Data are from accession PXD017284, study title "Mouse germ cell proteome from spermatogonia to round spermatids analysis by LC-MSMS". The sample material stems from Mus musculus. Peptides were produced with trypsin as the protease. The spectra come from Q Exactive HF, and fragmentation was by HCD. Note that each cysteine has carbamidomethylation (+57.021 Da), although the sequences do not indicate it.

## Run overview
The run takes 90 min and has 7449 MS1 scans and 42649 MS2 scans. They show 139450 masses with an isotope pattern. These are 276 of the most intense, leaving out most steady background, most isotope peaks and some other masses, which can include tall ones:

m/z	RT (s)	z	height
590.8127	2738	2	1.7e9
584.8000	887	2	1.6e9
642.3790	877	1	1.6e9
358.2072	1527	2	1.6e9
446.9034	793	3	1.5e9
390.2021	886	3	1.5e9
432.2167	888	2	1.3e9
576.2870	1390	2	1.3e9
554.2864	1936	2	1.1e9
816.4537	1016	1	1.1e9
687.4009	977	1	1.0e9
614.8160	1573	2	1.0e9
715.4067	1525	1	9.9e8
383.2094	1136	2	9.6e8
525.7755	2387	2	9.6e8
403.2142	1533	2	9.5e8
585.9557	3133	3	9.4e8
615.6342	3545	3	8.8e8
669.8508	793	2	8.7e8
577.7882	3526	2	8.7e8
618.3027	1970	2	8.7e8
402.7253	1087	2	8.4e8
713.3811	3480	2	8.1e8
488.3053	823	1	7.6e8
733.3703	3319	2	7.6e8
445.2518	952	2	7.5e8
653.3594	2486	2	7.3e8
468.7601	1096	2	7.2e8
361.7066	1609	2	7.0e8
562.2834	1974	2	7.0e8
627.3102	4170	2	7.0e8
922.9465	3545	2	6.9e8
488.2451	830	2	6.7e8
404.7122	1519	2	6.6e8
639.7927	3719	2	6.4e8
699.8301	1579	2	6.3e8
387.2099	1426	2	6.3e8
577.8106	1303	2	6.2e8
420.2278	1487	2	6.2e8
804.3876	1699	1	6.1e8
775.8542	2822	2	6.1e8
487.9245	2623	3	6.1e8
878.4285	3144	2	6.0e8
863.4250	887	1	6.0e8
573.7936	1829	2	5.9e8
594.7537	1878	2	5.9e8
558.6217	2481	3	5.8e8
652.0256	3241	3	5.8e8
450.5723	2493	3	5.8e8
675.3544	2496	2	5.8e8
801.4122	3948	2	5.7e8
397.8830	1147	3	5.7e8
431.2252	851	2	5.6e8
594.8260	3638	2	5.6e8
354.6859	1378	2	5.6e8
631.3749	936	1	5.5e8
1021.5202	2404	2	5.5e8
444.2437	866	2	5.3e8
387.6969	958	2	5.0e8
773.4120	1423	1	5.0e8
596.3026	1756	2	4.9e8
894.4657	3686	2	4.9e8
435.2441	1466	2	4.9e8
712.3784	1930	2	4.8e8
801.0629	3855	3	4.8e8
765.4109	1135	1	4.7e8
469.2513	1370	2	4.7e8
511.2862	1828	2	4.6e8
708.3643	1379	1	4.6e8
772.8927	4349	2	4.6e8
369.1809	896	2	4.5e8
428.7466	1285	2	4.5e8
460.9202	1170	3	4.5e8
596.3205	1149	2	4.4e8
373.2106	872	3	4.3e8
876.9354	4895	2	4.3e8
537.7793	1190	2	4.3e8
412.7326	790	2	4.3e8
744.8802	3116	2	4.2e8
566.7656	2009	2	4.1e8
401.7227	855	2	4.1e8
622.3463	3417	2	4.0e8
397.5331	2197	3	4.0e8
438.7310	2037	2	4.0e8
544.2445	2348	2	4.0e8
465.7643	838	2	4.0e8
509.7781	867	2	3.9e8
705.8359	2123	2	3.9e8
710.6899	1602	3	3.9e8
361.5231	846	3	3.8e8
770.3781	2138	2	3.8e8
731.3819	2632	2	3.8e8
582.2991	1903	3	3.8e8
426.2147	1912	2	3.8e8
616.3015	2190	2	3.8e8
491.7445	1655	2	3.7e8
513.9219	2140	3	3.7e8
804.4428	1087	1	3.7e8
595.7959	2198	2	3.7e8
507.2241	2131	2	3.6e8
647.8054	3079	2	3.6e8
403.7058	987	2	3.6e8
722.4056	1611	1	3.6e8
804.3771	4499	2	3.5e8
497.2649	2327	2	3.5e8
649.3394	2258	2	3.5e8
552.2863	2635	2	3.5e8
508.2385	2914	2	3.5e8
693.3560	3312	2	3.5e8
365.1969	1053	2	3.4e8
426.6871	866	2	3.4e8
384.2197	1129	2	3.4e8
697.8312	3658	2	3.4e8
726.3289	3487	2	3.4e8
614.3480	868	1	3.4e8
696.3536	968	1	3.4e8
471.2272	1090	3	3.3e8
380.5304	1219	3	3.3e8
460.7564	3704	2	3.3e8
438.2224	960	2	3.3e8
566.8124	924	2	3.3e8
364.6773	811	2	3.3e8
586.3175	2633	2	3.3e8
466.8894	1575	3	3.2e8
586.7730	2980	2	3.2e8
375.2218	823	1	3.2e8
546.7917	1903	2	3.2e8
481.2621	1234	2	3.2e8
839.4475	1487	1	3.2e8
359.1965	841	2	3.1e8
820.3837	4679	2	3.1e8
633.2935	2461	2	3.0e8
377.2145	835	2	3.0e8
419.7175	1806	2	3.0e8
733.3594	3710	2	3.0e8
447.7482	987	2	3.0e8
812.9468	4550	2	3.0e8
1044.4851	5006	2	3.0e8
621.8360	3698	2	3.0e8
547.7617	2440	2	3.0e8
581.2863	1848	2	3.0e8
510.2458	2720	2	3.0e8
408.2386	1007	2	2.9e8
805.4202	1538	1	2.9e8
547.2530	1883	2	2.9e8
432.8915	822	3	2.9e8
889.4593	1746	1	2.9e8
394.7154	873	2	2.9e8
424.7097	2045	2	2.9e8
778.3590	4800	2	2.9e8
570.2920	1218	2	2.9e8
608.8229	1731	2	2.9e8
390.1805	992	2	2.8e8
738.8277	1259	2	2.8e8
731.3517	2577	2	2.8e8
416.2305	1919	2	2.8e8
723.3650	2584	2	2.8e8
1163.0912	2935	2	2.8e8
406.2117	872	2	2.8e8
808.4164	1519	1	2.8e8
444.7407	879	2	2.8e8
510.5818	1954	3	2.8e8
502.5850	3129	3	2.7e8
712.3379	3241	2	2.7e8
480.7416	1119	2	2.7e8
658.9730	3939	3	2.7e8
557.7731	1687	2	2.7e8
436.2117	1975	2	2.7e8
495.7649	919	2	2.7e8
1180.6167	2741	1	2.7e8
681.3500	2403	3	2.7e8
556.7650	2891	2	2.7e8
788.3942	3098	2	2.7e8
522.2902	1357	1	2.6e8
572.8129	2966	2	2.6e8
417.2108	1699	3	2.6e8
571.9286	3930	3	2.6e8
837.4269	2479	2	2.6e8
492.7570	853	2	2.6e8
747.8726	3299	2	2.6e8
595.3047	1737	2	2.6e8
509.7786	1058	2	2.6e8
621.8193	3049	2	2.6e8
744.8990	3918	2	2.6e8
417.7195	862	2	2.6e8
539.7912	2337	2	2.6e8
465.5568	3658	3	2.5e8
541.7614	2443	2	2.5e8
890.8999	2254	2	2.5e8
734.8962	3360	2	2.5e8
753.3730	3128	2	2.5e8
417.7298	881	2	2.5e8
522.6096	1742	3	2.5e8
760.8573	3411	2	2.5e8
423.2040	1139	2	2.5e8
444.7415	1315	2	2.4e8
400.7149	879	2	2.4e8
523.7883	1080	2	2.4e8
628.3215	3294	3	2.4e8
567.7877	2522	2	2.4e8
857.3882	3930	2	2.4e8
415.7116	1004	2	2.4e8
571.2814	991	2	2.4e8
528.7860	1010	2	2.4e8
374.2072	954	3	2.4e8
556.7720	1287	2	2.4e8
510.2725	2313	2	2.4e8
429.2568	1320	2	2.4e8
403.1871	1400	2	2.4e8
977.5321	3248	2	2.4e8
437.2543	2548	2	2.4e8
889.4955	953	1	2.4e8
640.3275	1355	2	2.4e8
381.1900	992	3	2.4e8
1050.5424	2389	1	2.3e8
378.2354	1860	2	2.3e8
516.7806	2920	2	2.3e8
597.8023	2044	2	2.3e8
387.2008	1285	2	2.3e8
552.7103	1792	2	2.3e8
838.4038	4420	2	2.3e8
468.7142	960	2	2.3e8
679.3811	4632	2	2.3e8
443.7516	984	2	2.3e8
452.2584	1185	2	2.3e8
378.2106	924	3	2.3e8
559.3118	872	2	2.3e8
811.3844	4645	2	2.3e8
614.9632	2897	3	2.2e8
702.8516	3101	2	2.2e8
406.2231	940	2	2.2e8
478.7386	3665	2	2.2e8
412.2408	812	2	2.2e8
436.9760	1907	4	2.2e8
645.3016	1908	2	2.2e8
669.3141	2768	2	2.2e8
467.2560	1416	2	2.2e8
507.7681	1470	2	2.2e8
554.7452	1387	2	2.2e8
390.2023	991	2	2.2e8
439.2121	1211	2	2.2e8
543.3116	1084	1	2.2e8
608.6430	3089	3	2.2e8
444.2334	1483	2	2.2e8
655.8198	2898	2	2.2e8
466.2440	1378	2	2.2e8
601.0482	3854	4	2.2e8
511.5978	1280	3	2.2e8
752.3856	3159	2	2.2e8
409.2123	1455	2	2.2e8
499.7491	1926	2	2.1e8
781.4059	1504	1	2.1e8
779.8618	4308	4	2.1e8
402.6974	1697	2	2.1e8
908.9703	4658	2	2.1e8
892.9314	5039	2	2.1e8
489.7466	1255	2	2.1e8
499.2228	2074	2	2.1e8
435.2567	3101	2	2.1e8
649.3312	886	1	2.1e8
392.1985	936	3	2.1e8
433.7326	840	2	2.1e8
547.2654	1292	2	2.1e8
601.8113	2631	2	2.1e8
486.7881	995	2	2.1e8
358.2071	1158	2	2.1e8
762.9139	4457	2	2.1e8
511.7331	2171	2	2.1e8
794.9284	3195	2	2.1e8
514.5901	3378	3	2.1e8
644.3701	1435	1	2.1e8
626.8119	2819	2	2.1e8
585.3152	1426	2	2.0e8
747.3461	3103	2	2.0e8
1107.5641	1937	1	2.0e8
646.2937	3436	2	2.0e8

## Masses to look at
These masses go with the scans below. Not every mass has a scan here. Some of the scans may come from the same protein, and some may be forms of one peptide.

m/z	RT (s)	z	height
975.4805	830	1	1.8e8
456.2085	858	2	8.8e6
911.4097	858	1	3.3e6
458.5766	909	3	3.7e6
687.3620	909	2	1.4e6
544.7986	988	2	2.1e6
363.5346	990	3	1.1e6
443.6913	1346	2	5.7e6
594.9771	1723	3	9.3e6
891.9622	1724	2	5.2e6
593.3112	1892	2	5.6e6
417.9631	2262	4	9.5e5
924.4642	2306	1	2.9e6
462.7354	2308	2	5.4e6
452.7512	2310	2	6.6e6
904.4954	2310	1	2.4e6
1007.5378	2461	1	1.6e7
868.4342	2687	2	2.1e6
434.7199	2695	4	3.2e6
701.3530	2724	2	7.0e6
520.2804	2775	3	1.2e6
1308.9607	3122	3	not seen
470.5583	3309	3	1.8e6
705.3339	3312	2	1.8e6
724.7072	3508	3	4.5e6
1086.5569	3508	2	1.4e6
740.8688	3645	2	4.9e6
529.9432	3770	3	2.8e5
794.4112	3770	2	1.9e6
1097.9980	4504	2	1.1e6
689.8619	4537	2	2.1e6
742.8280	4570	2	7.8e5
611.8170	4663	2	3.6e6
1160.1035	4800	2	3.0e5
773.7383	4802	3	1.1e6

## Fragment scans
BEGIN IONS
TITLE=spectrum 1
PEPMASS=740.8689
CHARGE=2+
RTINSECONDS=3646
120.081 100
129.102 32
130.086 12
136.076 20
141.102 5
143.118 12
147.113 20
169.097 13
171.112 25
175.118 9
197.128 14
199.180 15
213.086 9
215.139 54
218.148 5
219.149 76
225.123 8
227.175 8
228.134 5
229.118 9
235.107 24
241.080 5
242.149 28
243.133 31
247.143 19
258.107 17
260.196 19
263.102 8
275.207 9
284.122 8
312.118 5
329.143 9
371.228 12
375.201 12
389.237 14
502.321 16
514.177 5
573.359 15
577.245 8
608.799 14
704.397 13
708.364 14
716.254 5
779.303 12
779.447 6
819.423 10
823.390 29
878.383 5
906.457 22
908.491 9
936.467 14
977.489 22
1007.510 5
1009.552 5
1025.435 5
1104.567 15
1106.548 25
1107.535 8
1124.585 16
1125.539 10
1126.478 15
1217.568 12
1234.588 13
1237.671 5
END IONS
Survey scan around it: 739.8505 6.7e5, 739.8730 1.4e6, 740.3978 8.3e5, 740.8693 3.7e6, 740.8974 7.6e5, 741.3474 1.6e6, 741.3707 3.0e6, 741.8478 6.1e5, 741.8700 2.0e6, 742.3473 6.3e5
Assignment: FVQEASDMALELK, secure
Peak assignments:
y1: 147.113
y2: 260.196
y3: 389.237
y4: 502.321
y5: 573.359
y6: 704.397
y7: 819.423
y8: 906.457
y9: 977.489
y11: 1234.588
b2: 247.143
b3: 375.201
y1-H2O: 129.102
y1-NH3: 130.086
y3-H2O: 371.228
y11-NH3: 1217.568
y11-H2O++: 608.799
a2: 219.149
internal LE-CO: 215.139
internal LE-H2O: 225.123
internal VQ: 228.134
internal LE: 243.133
internal QE: 258.107
internal QEA: 329.143
imm F: 120.081

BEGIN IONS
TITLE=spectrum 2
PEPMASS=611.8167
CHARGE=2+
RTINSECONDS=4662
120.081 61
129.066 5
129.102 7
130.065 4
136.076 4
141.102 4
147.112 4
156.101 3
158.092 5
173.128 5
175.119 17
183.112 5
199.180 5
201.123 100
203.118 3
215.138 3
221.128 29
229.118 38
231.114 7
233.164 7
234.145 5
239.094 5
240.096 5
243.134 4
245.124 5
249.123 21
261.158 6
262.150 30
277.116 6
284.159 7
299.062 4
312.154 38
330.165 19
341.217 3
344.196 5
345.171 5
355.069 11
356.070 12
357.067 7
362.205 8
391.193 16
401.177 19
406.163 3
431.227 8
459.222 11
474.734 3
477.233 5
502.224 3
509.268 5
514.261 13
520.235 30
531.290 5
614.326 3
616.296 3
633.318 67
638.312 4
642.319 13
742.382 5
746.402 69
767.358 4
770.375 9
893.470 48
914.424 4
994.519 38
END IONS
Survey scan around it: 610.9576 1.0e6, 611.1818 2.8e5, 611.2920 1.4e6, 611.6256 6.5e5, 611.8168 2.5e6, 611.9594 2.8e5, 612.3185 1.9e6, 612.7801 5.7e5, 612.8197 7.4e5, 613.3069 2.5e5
Assignment: DLTFLLEESR, secure
Peak assignments:
y1: 175.119
y2: 262.150
y3: 391.193
y4: 520.235
y5: 633.318
y6: 746.402
y7: 893.470
y8: 994.519
b2: 229.118
b3: 330.165
b4: 477.233
y1-NH3: 158.092
y2-NH3: 245.124
y4-H2O: 502.224
y5-NH3: 616.296
b3-H2O: 312.154
b4-H2O: 459.222
a2: 201.123
internal LT: 215.138
internal TF-CO: 221.128
internal TF-H2O: 231.114
internal FL-CO: 233.164
internal LE: 243.134
internal TF: 249.123
internal FL: 261.158
imm F: 120.081
Likely co-fragmented peptide: REDIQQFFEEFQSK (3+), giving y1 147.112, y2 234.145, y3 362.205, b3 401.177, y4 509.268, b4 514.261, y5 638.312, b5 642.319, y6 767.358, b6 770.375, y7 914.424

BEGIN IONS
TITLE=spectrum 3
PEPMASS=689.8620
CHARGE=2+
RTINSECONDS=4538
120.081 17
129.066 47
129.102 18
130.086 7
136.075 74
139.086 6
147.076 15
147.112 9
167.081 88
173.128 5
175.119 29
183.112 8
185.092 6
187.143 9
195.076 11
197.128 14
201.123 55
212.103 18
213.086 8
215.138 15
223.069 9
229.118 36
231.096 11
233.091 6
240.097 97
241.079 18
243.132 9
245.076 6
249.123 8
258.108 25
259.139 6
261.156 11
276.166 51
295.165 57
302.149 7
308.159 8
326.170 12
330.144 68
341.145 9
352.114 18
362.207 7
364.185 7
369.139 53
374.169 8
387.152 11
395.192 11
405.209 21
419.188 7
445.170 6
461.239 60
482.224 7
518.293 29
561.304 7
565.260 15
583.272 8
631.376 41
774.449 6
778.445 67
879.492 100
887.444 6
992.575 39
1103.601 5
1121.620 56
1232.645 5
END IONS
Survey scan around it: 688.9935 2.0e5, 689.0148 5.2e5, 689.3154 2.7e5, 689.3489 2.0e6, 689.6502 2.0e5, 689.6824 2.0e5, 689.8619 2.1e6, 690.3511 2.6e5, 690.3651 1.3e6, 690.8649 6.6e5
Assignment: EQELTFLLETR, secure
Peak assignments:
y1: 175.119
y2: 276.166
y3: 405.209
y4: 518.293
y5: 631.376
y6: 778.445
y7: 879.492
y8: 992.575
y9: 1121.620
b2: 258.108
b3: 387.152
y2-NH3: 259.139
y9-H2O: 1103.601
y10-NH3: 1232.645
b2-H2O: 240.097
b2-NH3: 241.079
b3-H2O: 369.139
b4-H2O: 482.224
b5-H2O: 583.272
internal LT-CO: 187.143
internal LT-H2O: 197.128
internal ET-H2O: 213.086
internal LT: 215.138
internal ET: 231.096
internal EL: 243.132
internal TF: 249.123
internal LTF: 362.207
imm F: 120.081

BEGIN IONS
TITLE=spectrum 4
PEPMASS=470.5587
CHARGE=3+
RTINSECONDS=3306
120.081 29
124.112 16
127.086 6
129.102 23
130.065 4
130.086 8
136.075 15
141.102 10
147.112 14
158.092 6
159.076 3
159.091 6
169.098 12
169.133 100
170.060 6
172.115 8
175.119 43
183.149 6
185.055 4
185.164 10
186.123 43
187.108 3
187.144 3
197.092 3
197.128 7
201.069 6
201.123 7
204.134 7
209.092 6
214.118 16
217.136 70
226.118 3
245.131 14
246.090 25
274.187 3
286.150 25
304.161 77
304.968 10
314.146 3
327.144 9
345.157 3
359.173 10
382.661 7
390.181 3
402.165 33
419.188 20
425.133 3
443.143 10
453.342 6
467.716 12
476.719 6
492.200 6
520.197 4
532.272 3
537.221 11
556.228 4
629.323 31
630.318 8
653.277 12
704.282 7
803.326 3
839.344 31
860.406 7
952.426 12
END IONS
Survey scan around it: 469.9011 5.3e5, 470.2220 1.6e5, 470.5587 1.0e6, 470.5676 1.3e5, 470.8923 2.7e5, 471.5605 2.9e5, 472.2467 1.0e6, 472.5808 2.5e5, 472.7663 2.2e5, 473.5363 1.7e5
Assignment: IMNVIGEPIDER with an aluminium ion in place of three protons (+23.958 Da) (unlocalised), probable
Peak assignments:
y1: 175.119
y2: 304.161
y3: 443.143
y4: 556.228
y5: 653.277
y5++: 327.144
y7: 839.344
y8: 952.426
y8++: 476.719
b2: 245.131
b3: 359.173
y1-NH3: 158.092
y2-H2O: 286.150
y3-H2O: 425.133
y6-H2O++: 382.661
y8-H2O++: 467.716
a2: 217.136
internal MNV: 345.157

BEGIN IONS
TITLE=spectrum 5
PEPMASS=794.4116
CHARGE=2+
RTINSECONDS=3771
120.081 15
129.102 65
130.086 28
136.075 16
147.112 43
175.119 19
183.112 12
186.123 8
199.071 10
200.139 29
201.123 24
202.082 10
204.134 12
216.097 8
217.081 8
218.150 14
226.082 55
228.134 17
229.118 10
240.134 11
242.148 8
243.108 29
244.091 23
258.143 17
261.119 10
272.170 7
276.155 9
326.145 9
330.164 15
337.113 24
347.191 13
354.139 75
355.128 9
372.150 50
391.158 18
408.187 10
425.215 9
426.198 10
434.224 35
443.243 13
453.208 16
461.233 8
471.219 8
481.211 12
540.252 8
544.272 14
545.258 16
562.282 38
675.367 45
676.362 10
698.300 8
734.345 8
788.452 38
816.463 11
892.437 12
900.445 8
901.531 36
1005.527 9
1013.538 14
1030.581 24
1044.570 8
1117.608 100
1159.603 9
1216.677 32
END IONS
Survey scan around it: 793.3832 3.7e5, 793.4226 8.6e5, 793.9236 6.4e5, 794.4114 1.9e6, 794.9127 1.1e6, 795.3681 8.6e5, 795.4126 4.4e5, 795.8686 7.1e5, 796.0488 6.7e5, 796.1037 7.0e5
Assignment: ENQVSELLIQSAEK, secure
Peak assignments:
y1: 147.112
y2: 276.155
y3: 347.191
y4: 434.224
y5: 562.282
y6: 675.367
y7: 788.452
y8: 901.531
y9: 1030.581
y10: 1117.608
y11: 1216.677
b2: 244.091
b3: 372.150
b4: 471.219
y1-H2O: 129.102
y1-NH3: 130.086
y2-H2O: 258.143
y3-NH3: 330.164
y5-H2O: 544.272
y5-NH3: 545.258
b2-H2O: 226.082
b3-H2O: 354.139
b3-NH3: 355.128
b4-H2O: 453.208
a2: 216.097
internal SE-H2O: 199.071
internal QV-CO: 200.139
internal SE: 217.081
internal QV: 228.134
internal IQ: 242.148
internal NQ: 243.108

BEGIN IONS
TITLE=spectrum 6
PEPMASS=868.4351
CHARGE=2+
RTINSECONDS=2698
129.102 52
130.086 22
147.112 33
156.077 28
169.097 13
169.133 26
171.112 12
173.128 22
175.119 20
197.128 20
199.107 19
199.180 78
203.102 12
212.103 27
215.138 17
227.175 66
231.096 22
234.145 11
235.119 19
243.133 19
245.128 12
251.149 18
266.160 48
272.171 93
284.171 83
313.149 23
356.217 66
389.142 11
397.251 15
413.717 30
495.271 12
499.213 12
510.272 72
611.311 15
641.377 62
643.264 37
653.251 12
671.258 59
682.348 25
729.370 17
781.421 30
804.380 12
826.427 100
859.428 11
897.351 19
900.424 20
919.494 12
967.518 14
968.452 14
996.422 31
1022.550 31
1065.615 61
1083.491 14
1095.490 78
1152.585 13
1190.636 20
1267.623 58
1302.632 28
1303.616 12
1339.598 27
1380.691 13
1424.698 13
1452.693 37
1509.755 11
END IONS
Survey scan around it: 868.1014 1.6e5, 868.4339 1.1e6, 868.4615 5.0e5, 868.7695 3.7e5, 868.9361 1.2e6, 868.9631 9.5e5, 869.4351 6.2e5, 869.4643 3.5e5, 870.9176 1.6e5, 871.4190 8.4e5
Assignment: TETSDHPEVVPFLHK, secure
Peak assignments:
y1: 147.112
y2: 284.171
y3: 397.251
y5: 641.377
y9: 1065.615
b2: 231.096
b6: 671.258
b8: 897.351
b9: 996.422
b10: 1095.490
b12: 1339.598
b13: 1452.693
y1-H2O: 129.102
y1-NH3: 130.086
y2-H2O: 266.160
b6-H2O: 653.251
a2: 203.102
a6: 643.264
a13: 1424.698
precursor-H2O++: 859.428
internal PFLH: 495.271

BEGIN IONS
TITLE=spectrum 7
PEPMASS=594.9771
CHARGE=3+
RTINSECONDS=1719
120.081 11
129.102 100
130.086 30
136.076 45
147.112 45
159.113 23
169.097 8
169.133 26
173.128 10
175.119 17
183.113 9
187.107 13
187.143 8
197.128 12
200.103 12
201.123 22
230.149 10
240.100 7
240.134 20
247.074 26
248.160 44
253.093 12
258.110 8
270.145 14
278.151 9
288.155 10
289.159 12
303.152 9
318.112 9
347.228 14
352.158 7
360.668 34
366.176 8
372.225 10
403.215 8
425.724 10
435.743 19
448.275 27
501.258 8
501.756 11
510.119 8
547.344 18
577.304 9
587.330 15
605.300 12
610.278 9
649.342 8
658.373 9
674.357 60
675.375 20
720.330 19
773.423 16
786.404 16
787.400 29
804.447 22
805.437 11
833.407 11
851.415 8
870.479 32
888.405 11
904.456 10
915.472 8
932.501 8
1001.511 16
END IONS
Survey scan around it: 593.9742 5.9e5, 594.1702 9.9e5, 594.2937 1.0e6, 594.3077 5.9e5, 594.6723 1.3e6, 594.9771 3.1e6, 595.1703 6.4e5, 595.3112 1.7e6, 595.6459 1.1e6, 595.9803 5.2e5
Assignment: EKEVHDLQEQVTVTK, secure
Peak assignments:
y1: 147.112
y2: 248.160
y3: 347.228
y4: 448.275
y5: 547.344
y7: 804.447
y8: 932.501
y11++: 649.342
y1-H2O: 129.102
y1-NH3: 130.086
y6-NH3: 658.373
y8-NH3: 915.472
b2-H2O: 240.134
b5-H2O: 605.300
b5-H2O++: 303.152
b6-H2O: 720.330
b6-H2O++: 360.668
b7-H2O: 833.407
b10-NH3++: 610.278
a2: 230.149
internal VHD: 352.158
internal EVH: 366.176

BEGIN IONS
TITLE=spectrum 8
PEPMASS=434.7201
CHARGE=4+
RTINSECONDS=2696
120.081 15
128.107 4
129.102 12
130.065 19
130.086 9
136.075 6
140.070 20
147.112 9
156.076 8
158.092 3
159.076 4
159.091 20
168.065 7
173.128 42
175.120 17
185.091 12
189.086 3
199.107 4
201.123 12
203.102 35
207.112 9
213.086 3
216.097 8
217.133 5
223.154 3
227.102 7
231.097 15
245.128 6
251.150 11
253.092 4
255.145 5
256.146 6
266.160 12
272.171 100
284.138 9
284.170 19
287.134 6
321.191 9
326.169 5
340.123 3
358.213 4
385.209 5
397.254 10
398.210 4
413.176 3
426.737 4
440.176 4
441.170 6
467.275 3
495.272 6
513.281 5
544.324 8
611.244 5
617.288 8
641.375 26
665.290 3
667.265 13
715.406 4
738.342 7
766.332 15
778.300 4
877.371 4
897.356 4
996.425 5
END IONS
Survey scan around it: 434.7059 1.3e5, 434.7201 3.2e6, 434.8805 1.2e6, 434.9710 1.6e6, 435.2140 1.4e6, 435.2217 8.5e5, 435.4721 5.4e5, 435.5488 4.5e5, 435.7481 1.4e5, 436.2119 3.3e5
The same neutral mass as scan 6, in a different charge state and at about the same time. Shared peaks include that scan's b2, b8, b9, y1, y2, y3 and y5.
Assignment: TETSDHPEVVPFLHK, secure
Peak assignments:
y1: 147.112
y2: 284.170
y3: 397.254
y4: 544.324
y5: 641.375
y5++: 321.191
b2: 231.097
b8: 897.356
b9: 996.425
y1-H2O: 129.102
y1-NH3: 130.086
y2-H2O: 266.160
b2-H2O: 213.086
b8-H2O++: 440.176
a2: 203.102
internal PEV: 326.169
internal SDH: 340.123
internal PFL: 358.213
internal TSDH: 441.170
internal PFLH: 495.272
imm F: 120.081

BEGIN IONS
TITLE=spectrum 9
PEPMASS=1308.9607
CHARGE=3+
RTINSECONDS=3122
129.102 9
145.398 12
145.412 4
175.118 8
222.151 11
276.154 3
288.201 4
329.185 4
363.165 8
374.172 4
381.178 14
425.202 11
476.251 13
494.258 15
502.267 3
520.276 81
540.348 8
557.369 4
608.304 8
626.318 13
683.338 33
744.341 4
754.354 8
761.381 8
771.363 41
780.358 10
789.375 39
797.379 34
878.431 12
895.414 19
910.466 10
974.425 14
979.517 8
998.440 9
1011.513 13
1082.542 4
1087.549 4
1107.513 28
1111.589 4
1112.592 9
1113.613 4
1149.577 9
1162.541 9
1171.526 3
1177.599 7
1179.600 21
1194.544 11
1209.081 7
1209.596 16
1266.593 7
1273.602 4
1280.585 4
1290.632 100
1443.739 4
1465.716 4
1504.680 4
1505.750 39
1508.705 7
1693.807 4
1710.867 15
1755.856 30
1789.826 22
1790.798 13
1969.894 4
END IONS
Assignment: KLNLAPAASTTSEASGPNPPTEPPSDLTNTENTASEASR selected as M+1, outside chance
Peak assignments:
y1: 175.118
y12: 1280.585
y14: 1508.705
y17: 1789.826
y17++: 895.414
y21++: 1107.513
b5: 540.348
b18: 1710.867
b18-NH3: 1693.807

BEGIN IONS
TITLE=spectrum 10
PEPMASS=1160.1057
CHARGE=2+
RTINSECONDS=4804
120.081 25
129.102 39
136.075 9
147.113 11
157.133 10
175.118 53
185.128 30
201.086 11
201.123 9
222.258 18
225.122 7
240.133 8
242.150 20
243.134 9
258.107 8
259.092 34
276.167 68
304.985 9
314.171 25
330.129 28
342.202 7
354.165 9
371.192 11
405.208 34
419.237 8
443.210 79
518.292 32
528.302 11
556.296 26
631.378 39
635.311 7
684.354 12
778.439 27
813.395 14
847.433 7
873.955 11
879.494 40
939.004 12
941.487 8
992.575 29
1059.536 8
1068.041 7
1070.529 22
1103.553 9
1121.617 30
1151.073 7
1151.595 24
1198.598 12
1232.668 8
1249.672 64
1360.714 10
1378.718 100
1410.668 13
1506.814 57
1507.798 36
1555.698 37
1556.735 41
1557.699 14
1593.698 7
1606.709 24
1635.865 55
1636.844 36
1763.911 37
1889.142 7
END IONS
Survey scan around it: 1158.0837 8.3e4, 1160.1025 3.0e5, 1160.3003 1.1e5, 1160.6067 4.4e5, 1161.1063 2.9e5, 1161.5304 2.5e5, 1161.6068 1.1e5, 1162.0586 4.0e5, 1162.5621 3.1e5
Relative to scan 3, the neutral mass is about 940.49 Da heavier. Recurring here: scan 3's y2, y3, y4, y5, y6, y7, y8 and y9. Shifted by that mass: that scan's b2 to 1198.598 (b10 here).
Assignment: LAEELQEKEQELTFLLETR, secure
Peak assignments:
y1: 175.118
y2: 276.167
y3: 405.208
y4: 518.292
y5: 631.378
y6: 778.439
y7: 879.494
y8: 992.575
y9: 1121.617
y10: 1249.672
y11: 1378.718
y12: 1506.814
y13: 1635.865
y14: 1763.911
y15++: 939.004
y17++: 1068.041
y18++: 1103.553
b2: 185.128
b3: 314.171
b4: 443.210
b5: 556.296
b6: 684.354
b7: 813.395
b8: 941.487
b9: 1070.529
b10: 1198.598
y10-NH3: 1232.668
y11-H2O: 1360.714
y14-NH3++: 873.955
y17-NH3++: 1059.536
a2: 157.133
a5: 528.302
precursor-NH3++: 1151.595
internal AE: 201.086
internal EL-H2O: 225.122
internal LQ: 242.150
internal EL: 243.134
internal QE: 258.107
internal EE: 259.092
internal AEE: 330.129
internal ELQ: 371.192
imm F: 120.081

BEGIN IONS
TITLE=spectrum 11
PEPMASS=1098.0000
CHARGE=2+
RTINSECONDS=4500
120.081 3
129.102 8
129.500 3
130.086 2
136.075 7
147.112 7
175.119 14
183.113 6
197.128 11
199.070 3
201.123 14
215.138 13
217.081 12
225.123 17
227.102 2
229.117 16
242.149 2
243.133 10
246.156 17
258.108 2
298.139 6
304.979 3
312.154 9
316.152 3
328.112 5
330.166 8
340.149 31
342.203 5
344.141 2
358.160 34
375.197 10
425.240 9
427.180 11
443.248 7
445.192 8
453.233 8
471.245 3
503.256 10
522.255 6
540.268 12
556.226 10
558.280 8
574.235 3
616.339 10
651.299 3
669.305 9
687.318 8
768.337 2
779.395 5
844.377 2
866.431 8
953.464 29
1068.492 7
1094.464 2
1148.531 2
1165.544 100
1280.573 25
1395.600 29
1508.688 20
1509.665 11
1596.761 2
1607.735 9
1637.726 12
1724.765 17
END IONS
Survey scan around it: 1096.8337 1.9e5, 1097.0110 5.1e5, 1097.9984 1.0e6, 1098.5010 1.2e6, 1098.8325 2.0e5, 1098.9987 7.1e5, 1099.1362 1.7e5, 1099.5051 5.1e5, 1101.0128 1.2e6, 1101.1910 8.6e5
Assignment: ELDLSELDDPDSSYLQEAR, secure
Peak assignments:
y1: 175.119
y2: 246.156
y3: 375.197
y4: 503.256
y5: 616.339
y6: 779.395
y7: 866.431
y8: 953.464
y9: 1068.492
y10: 1165.544
y11: 1280.573
y12: 1395.600
y13: 1508.688
y14: 1637.726
y15: 1724.765
b2: 243.133
b3: 358.160
b4: 471.245
b5: 558.280
b6: 687.318
y10-NH3: 1148.531
b2-H2O: 225.123
b3-H2O: 340.149
b4-H2O: 453.233
b5-H2O: 540.268
b6-H2O: 669.305
a2: 215.138
a3: 330.166
a4: 443.248
internal LS-H2O: 183.113
internal SE-H2O: 199.070
internal LS: 201.123
internal SE: 217.081
internal LD: 229.117
internal LQ: 242.149
internal QE: 258.108
internal DLS-H2O: 298.139
internal DLS: 316.152
internal DDP: 328.112
internal LDL: 342.203
internal LDD: 344.141
internal DLSE: 445.192
imm Y: 136.075

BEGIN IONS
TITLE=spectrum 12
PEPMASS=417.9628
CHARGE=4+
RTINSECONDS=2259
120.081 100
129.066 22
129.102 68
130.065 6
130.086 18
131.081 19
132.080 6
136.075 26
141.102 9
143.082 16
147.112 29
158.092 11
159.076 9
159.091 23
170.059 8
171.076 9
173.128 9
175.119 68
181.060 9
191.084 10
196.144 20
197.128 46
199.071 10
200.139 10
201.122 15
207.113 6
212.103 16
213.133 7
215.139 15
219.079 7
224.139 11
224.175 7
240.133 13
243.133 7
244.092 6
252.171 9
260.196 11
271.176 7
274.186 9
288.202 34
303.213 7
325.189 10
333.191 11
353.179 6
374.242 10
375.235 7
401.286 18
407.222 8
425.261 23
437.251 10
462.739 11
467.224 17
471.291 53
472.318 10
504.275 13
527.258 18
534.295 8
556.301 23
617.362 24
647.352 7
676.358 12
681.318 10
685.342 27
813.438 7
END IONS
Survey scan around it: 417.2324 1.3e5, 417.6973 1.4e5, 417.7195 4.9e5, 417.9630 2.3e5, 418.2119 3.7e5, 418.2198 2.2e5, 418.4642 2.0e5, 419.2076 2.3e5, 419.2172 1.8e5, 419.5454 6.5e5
Assignment: QIENLEEKEMHLR, secure
Peak assignments:
y1: 175.119
y2: 288.202
y3: 425.261
y3++: 213.133
y4: 556.301
y5: 685.342
y6: 813.438
y6++: 407.222
y1-NH3: 158.092
y2-NH3: 271.176
y7-H2O++: 462.739
y8-H2O++: 527.258
b2-H2O: 224.139
b3-H2O: 353.179
b4-H2O: 467.224

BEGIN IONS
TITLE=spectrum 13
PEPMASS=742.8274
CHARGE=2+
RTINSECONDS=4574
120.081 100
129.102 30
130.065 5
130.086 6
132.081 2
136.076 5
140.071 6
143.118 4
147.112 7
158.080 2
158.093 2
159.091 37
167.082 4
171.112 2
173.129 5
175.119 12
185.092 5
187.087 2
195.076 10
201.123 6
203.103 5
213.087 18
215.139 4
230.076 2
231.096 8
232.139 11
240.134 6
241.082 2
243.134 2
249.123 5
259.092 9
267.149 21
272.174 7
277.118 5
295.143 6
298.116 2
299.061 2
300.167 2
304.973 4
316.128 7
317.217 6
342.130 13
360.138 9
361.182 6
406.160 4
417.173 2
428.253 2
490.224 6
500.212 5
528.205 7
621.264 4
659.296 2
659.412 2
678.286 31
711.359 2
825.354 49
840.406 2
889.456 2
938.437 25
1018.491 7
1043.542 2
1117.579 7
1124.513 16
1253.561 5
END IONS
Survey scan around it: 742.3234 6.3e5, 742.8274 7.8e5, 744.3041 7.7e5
Assignment: ETEWLFGMEEGR selected as M+1, secure
Peak assignments:
y1: 175.119
y2: 232.139
y3: 361.182
y4: 490.224
y5: 621.264
y6: 678.286
y7: 825.354
y8: 938.437
y9: 1124.513
y10: 1253.561
b2: 231.096
b3: 360.138
b5: 659.296
y1-NH3: 158.093
b2-H2O: 213.087
b3-H2O: 342.130
b4-H2O: 528.205
a2: 203.103
internal EE-H2O: 241.082
internal EE: 259.092
internal WL-CO: 272.174
internal EW-H2O: 298.116
internal WL: 300.167
internal EW: 316.128
internal TEW: 417.173
imm F: 120.081
imm W: 159.091

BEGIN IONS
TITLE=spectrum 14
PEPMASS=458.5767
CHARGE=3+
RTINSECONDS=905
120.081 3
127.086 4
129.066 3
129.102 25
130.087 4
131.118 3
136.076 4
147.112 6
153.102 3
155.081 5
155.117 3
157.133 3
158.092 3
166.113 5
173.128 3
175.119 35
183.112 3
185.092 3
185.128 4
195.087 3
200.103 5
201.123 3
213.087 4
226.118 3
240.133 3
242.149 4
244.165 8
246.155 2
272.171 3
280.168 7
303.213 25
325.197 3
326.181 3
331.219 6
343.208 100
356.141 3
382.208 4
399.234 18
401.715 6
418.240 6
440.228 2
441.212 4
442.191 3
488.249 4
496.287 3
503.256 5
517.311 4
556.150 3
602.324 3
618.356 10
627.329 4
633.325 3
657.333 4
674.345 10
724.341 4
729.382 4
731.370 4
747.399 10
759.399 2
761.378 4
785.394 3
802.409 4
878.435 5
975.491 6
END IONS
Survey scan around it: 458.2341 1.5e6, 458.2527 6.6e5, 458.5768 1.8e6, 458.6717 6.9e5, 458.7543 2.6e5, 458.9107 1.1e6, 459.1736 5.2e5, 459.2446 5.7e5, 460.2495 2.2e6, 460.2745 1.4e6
Assignment: KAGAAPMETVDKR, secure
Peak assignments:
y1: 175.119
y2: 303.213
y3: 418.240
y4: 517.311
y5: 618.356
y6: 747.399
y7: 878.435
y8: 975.491
y8++: 488.249
b5: 399.234
b6: 496.287
b7: 627.329
y1-NH3: 158.092
y6-H2O: 729.382
b2-NH3: 183.112
b3-NH3: 240.133
b5-NH3: 382.208
internal AGA: 200.103

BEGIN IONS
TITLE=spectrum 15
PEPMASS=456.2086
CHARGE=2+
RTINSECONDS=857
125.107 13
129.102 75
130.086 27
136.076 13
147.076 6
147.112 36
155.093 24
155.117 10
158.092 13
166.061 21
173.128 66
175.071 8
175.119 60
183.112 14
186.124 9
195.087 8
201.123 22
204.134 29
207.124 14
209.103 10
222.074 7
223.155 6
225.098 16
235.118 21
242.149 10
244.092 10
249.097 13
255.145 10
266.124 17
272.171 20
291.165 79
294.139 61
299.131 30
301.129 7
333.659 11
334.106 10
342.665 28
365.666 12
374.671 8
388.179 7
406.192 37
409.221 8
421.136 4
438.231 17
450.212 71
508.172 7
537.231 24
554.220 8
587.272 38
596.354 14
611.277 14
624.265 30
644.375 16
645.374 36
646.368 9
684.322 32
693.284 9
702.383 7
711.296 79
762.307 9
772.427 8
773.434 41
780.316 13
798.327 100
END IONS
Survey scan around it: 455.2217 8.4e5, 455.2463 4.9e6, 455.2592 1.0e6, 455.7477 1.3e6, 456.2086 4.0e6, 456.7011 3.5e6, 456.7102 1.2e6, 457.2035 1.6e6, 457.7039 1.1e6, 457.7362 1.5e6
Assignment: LSSSMDSGK, secure
Peak assignments:
y1: 147.112
y2: 204.134
y3: 291.165
y4: 406.192
y5: 537.231
y6: 624.265
y7: 711.296
y8: 798.327
b2: 201.123
y1-H2O: 129.102
y1-NH3: 130.086
y2-H2O: 186.124
y4-H2O: 388.179
y4-NH3++: 195.087
y7-H2O: 693.284
y8-H2O: 780.316
b2-H2O: 183.112
a2: 173.128
internal SMD: 334.106
internal SSMD: 421.136

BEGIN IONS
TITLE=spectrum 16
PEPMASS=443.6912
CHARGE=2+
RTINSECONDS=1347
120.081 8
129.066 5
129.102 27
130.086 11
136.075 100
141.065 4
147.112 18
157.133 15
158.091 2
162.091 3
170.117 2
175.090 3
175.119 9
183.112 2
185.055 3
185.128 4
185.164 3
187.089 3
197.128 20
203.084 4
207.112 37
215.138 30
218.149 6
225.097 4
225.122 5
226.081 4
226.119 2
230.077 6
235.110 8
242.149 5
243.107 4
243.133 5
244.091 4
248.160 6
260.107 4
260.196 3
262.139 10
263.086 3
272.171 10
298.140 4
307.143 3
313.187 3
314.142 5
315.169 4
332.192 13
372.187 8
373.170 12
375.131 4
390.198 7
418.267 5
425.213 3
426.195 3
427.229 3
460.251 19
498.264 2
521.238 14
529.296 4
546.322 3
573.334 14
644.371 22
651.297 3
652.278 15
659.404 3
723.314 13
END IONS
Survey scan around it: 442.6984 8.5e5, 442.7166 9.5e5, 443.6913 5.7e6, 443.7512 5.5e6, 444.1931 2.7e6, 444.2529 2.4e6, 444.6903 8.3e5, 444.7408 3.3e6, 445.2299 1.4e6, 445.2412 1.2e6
Assignment: YAMMQDK, secure
Peak assignments:
y1: 147.112
y2: 262.139
y3: 390.198
y4: 521.238
y5: 652.278
y6: 723.314
b2: 235.110
y1-H2O: 129.102
y1-NH3: 130.086
y3-H2O: 372.187
y3-NH3: 373.170
a2: 207.112
internal AM-CO: 175.090
internal AM: 203.084
internal QD: 244.091
internal MQ: 260.107
internal MM: 263.086
internal MQD: 375.131
imm Y: 136.075

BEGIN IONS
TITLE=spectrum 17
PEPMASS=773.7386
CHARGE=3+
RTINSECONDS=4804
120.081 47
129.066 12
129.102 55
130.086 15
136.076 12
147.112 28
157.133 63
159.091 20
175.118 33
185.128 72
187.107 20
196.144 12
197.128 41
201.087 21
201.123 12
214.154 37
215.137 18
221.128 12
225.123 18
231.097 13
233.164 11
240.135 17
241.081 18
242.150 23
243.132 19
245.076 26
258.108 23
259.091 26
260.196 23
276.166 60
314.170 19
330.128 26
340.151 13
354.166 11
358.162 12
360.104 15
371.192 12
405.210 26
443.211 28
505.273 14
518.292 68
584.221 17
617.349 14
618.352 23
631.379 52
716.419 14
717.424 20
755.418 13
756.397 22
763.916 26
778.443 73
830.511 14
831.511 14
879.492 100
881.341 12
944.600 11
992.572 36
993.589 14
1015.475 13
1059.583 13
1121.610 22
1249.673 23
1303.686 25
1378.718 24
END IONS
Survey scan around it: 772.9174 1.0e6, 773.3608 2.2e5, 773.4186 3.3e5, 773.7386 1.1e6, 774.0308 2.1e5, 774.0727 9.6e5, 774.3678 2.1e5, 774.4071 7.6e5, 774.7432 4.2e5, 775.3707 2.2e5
The same neutral mass as scan 10, in a different charge state and at about the same time. The peaks in common include scan 10's y4, y5, y6, y7, y8, y9, y10 and y11.
Assignment: LAEELQEKEQELTFLLETR, secure
Peak assignments:
y1: 175.118
y2: 276.166
y3: 405.210
y4: 518.292
y5: 631.379
y6: 778.443
y7: 879.492
y8: 992.572
y9: 1121.610
y10: 1249.673
y11: 1378.718
b2: 185.128
b3: 314.170
b4: 443.211
a2: 157.133
internal LT-H2O: 197.128
internal AE: 201.087
internal LQ-CO: 214.154
internal LT: 215.137
internal EL-H2O: 225.123
internal ET: 231.097
internal EE-H2O: 241.081
internal LQ: 242.150
internal EL: 243.132
internal QE: 258.108
internal EE: 259.091
internal AEE: 330.128
internal ELQ: 371.192
imm F: 120.081

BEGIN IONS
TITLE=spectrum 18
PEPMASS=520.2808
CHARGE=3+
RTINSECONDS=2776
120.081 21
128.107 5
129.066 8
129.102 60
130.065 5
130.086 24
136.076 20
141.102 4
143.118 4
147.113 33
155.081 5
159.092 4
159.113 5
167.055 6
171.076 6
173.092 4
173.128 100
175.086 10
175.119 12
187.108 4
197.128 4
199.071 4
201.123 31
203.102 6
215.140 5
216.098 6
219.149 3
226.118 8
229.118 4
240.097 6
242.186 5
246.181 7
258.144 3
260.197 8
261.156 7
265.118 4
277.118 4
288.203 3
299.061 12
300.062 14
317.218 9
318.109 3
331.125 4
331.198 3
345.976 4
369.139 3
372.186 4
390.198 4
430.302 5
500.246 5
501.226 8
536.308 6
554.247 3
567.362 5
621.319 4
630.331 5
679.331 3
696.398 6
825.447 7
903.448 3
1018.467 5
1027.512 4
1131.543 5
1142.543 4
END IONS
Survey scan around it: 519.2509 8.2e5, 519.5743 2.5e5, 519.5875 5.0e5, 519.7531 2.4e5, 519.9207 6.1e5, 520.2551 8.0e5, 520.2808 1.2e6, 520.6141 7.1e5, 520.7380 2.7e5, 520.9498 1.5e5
Assignment: VSLKLEEEIQENK, secure
Peak assignments:
y1: 147.113
y2: 261.156
y3: 390.198
y8: 1018.467
y9: 1131.543
y10++: 630.331
b2: 187.108
y1-H2O: 129.102
y1-NH3: 130.086
y3-H2O: 372.186
y4-H2O: 500.246
y4-NH3: 501.226
y10-H2O++: 621.319
a2: 159.113

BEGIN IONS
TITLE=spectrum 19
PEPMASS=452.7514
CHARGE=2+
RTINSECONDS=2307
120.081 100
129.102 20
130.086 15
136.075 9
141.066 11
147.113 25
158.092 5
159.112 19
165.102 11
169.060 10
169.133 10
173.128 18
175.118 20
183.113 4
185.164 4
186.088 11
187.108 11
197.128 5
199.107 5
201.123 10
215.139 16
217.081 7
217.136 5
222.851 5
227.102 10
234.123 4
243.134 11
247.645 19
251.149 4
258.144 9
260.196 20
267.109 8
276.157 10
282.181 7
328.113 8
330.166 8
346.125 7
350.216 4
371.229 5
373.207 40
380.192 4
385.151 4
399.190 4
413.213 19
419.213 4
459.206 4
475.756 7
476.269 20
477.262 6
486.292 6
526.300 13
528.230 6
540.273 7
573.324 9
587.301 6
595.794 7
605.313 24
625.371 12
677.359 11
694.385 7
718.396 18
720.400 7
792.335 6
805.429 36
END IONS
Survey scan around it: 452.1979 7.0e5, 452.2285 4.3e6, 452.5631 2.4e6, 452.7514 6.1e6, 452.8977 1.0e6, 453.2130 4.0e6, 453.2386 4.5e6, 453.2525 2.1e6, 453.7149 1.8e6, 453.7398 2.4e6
Assignment: VSIESELK, secure
Peak assignments:
y1: 147.113
y2: 260.196
y4: 476.269
y5: 605.313
y6: 718.396
y7: 805.429
b2: 187.108
y1-H2O: 129.102
y1-NH3: 130.086
y3-H2O: 371.229
y5-H2O: 587.301
b3-H2O: 282.181
a2: 159.112
internal ESE-H2O: 328.113
internal SIE: 330.166
internal ESE: 346.125
internal IESE: 459.206

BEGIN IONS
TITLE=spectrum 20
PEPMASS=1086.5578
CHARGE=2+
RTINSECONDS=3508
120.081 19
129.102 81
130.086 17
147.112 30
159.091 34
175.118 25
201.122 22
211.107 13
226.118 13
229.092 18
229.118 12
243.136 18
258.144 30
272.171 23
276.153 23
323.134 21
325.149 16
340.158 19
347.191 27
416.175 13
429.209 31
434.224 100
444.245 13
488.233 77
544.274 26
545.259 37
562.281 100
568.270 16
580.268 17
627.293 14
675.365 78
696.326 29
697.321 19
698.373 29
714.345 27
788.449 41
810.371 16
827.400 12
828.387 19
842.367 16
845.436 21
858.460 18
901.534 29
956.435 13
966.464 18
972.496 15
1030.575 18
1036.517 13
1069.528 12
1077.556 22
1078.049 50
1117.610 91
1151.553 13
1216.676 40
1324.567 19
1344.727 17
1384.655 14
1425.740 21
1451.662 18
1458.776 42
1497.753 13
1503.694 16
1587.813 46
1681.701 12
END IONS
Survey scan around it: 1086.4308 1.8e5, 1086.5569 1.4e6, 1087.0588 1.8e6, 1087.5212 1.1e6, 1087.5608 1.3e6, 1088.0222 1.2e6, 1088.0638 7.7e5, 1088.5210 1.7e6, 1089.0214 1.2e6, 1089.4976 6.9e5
Compared with scan 5, the neutral mass is about 584.29 Da heavier. Shared peaks include that scan's y4, y5, y6, y7, y8, y9, y10 and y11. Shifted by that mass: scan 5's b2 to 828.387 (b7 here), b3 to 956.435 (b8 here).
Assignment: EVNNKENQVSELLIQSAEK, secure
Peak assignments:
y1: 147.112
y2: 276.153
y3: 347.191
y4: 434.224
y5: 562.281
y6: 675.365
y7: 788.449
y8: 901.534
y9: 1030.575
y10: 1117.610
y11: 1216.676
y12: 1344.727
y13: 1458.776
y14: 1587.813
y15++: 858.460
y17++: 972.496
b2: 229.118
b6: 714.345
b7: 828.387
b8: 956.435
b12: 1384.655
b13: 1497.753
y1-H2O: 129.102
y1-NH3: 130.086
y2-H2O: 258.144
y5-H2O: 544.274
y5-NH3: 545.259
b2-H2O: 211.107
b3-H2O: 325.149
b5-NH3: 568.270
b6-H2O: 696.326
b6-NH3: 697.321
b7-H2O: 810.371
b11-H2O++: 627.293
a2: 201.122
precursor-H2O++: 1077.556
precursor-NH3++: 1078.049
internal NN: 229.092
internal QSAE: 416.175
internal NQVS: 429.209

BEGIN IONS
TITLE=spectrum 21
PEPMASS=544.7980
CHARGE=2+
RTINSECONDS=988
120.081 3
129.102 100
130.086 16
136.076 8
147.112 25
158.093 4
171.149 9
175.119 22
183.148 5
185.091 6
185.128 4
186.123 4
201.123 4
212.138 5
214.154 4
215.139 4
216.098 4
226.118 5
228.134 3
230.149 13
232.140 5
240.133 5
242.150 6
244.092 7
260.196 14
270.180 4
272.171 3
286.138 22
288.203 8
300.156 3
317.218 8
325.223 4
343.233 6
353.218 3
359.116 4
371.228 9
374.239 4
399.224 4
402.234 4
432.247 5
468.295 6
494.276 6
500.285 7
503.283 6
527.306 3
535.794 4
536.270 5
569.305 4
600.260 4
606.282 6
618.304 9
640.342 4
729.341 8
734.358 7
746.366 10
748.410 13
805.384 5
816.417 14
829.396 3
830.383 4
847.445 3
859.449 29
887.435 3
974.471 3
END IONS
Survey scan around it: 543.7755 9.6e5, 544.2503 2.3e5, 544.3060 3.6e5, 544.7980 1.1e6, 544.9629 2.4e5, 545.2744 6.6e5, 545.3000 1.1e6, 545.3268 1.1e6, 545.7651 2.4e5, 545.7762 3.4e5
Assignment: TKLQDENLK, secure
Peak assignments:
y1: 147.112
y2: 260.196
y3: 374.239
y4: 503.283
y5: 618.304
y6: 746.366
y7: 859.449
y8++: 494.276
b2: 230.149
b3: 343.233
b7: 829.396
y1-H2O: 129.102
y1-NH3: 130.086
y6-NH3: 729.341
b2-H2O: 212.138
b3-H2O: 325.223
precursor-H2O++: 535.794
internal DEN: 359.116

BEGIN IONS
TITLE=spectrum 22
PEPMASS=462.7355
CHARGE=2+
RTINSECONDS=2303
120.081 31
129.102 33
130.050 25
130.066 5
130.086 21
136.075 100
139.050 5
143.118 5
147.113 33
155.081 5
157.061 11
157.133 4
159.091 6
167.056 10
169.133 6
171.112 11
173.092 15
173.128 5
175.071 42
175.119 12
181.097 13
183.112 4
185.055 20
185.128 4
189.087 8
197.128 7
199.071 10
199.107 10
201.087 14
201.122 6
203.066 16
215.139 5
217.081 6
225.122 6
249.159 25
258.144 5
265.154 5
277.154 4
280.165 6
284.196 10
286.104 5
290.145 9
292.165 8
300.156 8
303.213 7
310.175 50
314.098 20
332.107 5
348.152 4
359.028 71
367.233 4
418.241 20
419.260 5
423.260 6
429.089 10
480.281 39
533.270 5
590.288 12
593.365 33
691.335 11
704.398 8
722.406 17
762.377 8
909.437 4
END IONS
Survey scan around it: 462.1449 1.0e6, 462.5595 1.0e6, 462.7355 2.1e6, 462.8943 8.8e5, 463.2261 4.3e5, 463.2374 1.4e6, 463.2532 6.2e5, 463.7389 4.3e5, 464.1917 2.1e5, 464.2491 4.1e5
Assignment: DSELGLYK, secure
Peak assignments:
y1: 147.113
y2: 310.175
y3: 423.260
y4: 480.281
y5: 593.365
y6: 722.406
b2: 203.066
b3: 332.107
y1-H2O: 129.102
y1-NH3: 130.086
y2-H2O: 292.165
y6-H2O: 704.398
b2-H2O: 185.055
b3-H2O: 314.098
a2: 175.071
internal LG-CO: 143.118
internal LG: 171.112
internal SE-CO: 189.087
internal SE-H2O: 199.071
internal SE: 217.081
internal LY-CO: 249.159
internal LY: 277.154
internal LGL: 284.196
internal ELG: 300.156
imm Y: 136.075

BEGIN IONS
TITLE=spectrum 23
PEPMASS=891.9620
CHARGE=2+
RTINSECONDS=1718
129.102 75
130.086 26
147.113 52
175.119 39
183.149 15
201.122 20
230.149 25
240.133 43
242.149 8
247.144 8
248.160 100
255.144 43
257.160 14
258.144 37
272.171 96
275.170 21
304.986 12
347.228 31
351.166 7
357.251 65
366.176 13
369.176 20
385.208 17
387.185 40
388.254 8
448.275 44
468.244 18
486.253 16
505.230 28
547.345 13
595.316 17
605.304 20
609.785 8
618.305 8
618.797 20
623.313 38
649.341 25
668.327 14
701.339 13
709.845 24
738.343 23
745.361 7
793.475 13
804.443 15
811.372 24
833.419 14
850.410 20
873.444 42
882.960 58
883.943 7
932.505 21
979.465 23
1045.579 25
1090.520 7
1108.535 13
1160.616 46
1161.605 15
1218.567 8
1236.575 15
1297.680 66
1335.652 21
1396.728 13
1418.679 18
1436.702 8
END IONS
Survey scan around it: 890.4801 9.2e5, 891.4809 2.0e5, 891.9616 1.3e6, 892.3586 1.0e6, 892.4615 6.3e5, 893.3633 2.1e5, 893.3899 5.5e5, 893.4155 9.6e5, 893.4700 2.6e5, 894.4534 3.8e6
Same neutral mass as scan 7, at another charge and at about the same time. Recurring here: that scan's y1, y2, y3, y4, y5, y7, y8 and y11++.
Assignment: EKEVHDLQEQVTVTK, secure
Peak assignments:
y1: 147.113
y2: 248.160
y3: 347.228
y4: 448.275
y5: 547.345
y7: 804.443
y8: 932.505
y9: 1045.579
y10: 1160.616
y11: 1297.680
y11++: 649.341
y12: 1396.728
b2: 258.144
b3: 387.185
b4: 486.253
b5: 623.313
b6: 738.343
b8: 979.465
b9: 1108.535
b10: 1236.575
b10++: 618.797
b11: 1335.652
b11++: 668.327
b12: 1436.702
y1-H2O: 129.102
y1-NH3: 130.086
b2-H2O: 240.133
b3-H2O: 369.176
b4-H2O: 468.244
b5-H2O: 605.304
b7-H2O: 833.419
b9-H2O: 1090.520
b10-H2O: 1218.567
b10-H2O++: 609.785
b12-H2O: 1418.679
b12-H2O++: 709.845
a2: 230.149
a5: 595.316
precursor-H2O++: 882.960
internal VT: 201.122
internal LQ: 242.149
internal EVH: 366.176

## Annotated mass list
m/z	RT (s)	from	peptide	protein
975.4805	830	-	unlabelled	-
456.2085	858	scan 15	LSSSMDSGK	Sycp1
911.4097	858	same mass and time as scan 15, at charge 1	LSSSMDSGK	Sycp1
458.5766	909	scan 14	KAGAAPMETVDKR	Selenoh
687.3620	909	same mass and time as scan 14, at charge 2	KAGAAPMETVDKR	Selenoh
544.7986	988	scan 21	TKLQDENLK	Sycp1
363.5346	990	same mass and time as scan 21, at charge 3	TKLQDENLK	Sycp1
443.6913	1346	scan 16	YAMMQDK	Daxx
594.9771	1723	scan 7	EKEVHDLQEQVTVTK	Sycp1
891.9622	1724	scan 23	EKEVHDLQEQVTVTK	Sycp1
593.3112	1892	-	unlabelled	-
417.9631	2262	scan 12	QIENLEEKEMHLR	Sycp1
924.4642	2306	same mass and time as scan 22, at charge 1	DSELGLYK	Sycp1
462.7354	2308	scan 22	DSELGLYK	Sycp1
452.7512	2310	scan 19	VSIESELK	Sycp1
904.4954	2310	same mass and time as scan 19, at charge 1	VSIESELK	Sycp1
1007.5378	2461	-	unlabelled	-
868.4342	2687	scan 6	TETSDHPEVVPFLHK	Daxx
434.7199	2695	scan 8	TETSDHPEVVPFLHK	Daxx
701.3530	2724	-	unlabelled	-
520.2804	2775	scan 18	VSLKLEEEIQENK	Sycp1
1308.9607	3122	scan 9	KLNLAPAASTTSEASGPNPPTEPPSDLTNTENTASEASR selected as M+1 (only a guess)	Daxx, if the peptide is right
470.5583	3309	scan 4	IMNVIGEPIDER and an aluminium ion in place of three protons (+23.958 Da), position not fixed by the fragments	Atp5f1b
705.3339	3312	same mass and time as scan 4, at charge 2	IMNVIGEPIDER plus an aluminium ion in place of three protons (+23.958 Da), site not determined	Atp5f1b
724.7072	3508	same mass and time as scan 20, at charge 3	EVNNKENQVSELLIQSAEK	Sycp1
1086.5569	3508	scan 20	EVNNKENQVSELLIQSAEK	Sycp1
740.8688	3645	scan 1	FVQEASDMALELK	Sycp1
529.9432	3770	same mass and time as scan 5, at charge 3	ENQVSELLIQSAEK	Sycp1
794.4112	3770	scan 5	ENQVSELLIQSAEK	Sycp1
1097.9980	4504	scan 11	ELDLSELDDPDSSYLQEAR	Daxx
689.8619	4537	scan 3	EQELTFLLETR	Sycp1
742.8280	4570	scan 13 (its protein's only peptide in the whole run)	ETEWLFGMEEGR selected as M+1	Mettl13 (rests on one peptide)
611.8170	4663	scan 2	DLTFLLEESR	Sycp1
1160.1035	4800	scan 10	LAEELQEKEQELTFLLETR	Sycp1
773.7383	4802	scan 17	LAEELQEKEQELTFLLETR	Sycp1

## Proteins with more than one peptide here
- Scans 1, 2, 3, 5, 7, 10, 12, 15, 17, 18, 19, 20, 21, 22 and 23: 13 peptides of Synaptonemal complex protein 1 (Sycp1, Q62209). These scans cover residues 118-125, 155-167, 257-275, 281-290, 300-308, 453-486, 527-539, 558-570, 747-754 and 841-849 of its 993 residues.
- Scans 6, 8, 11 and 16: 3 peptides of Death domain-associated protein 6 (Daxx, O35613). These scans cover residues 82-96, 215-233 and 385-391 of its 739 residues. Scan 9 may belong here too.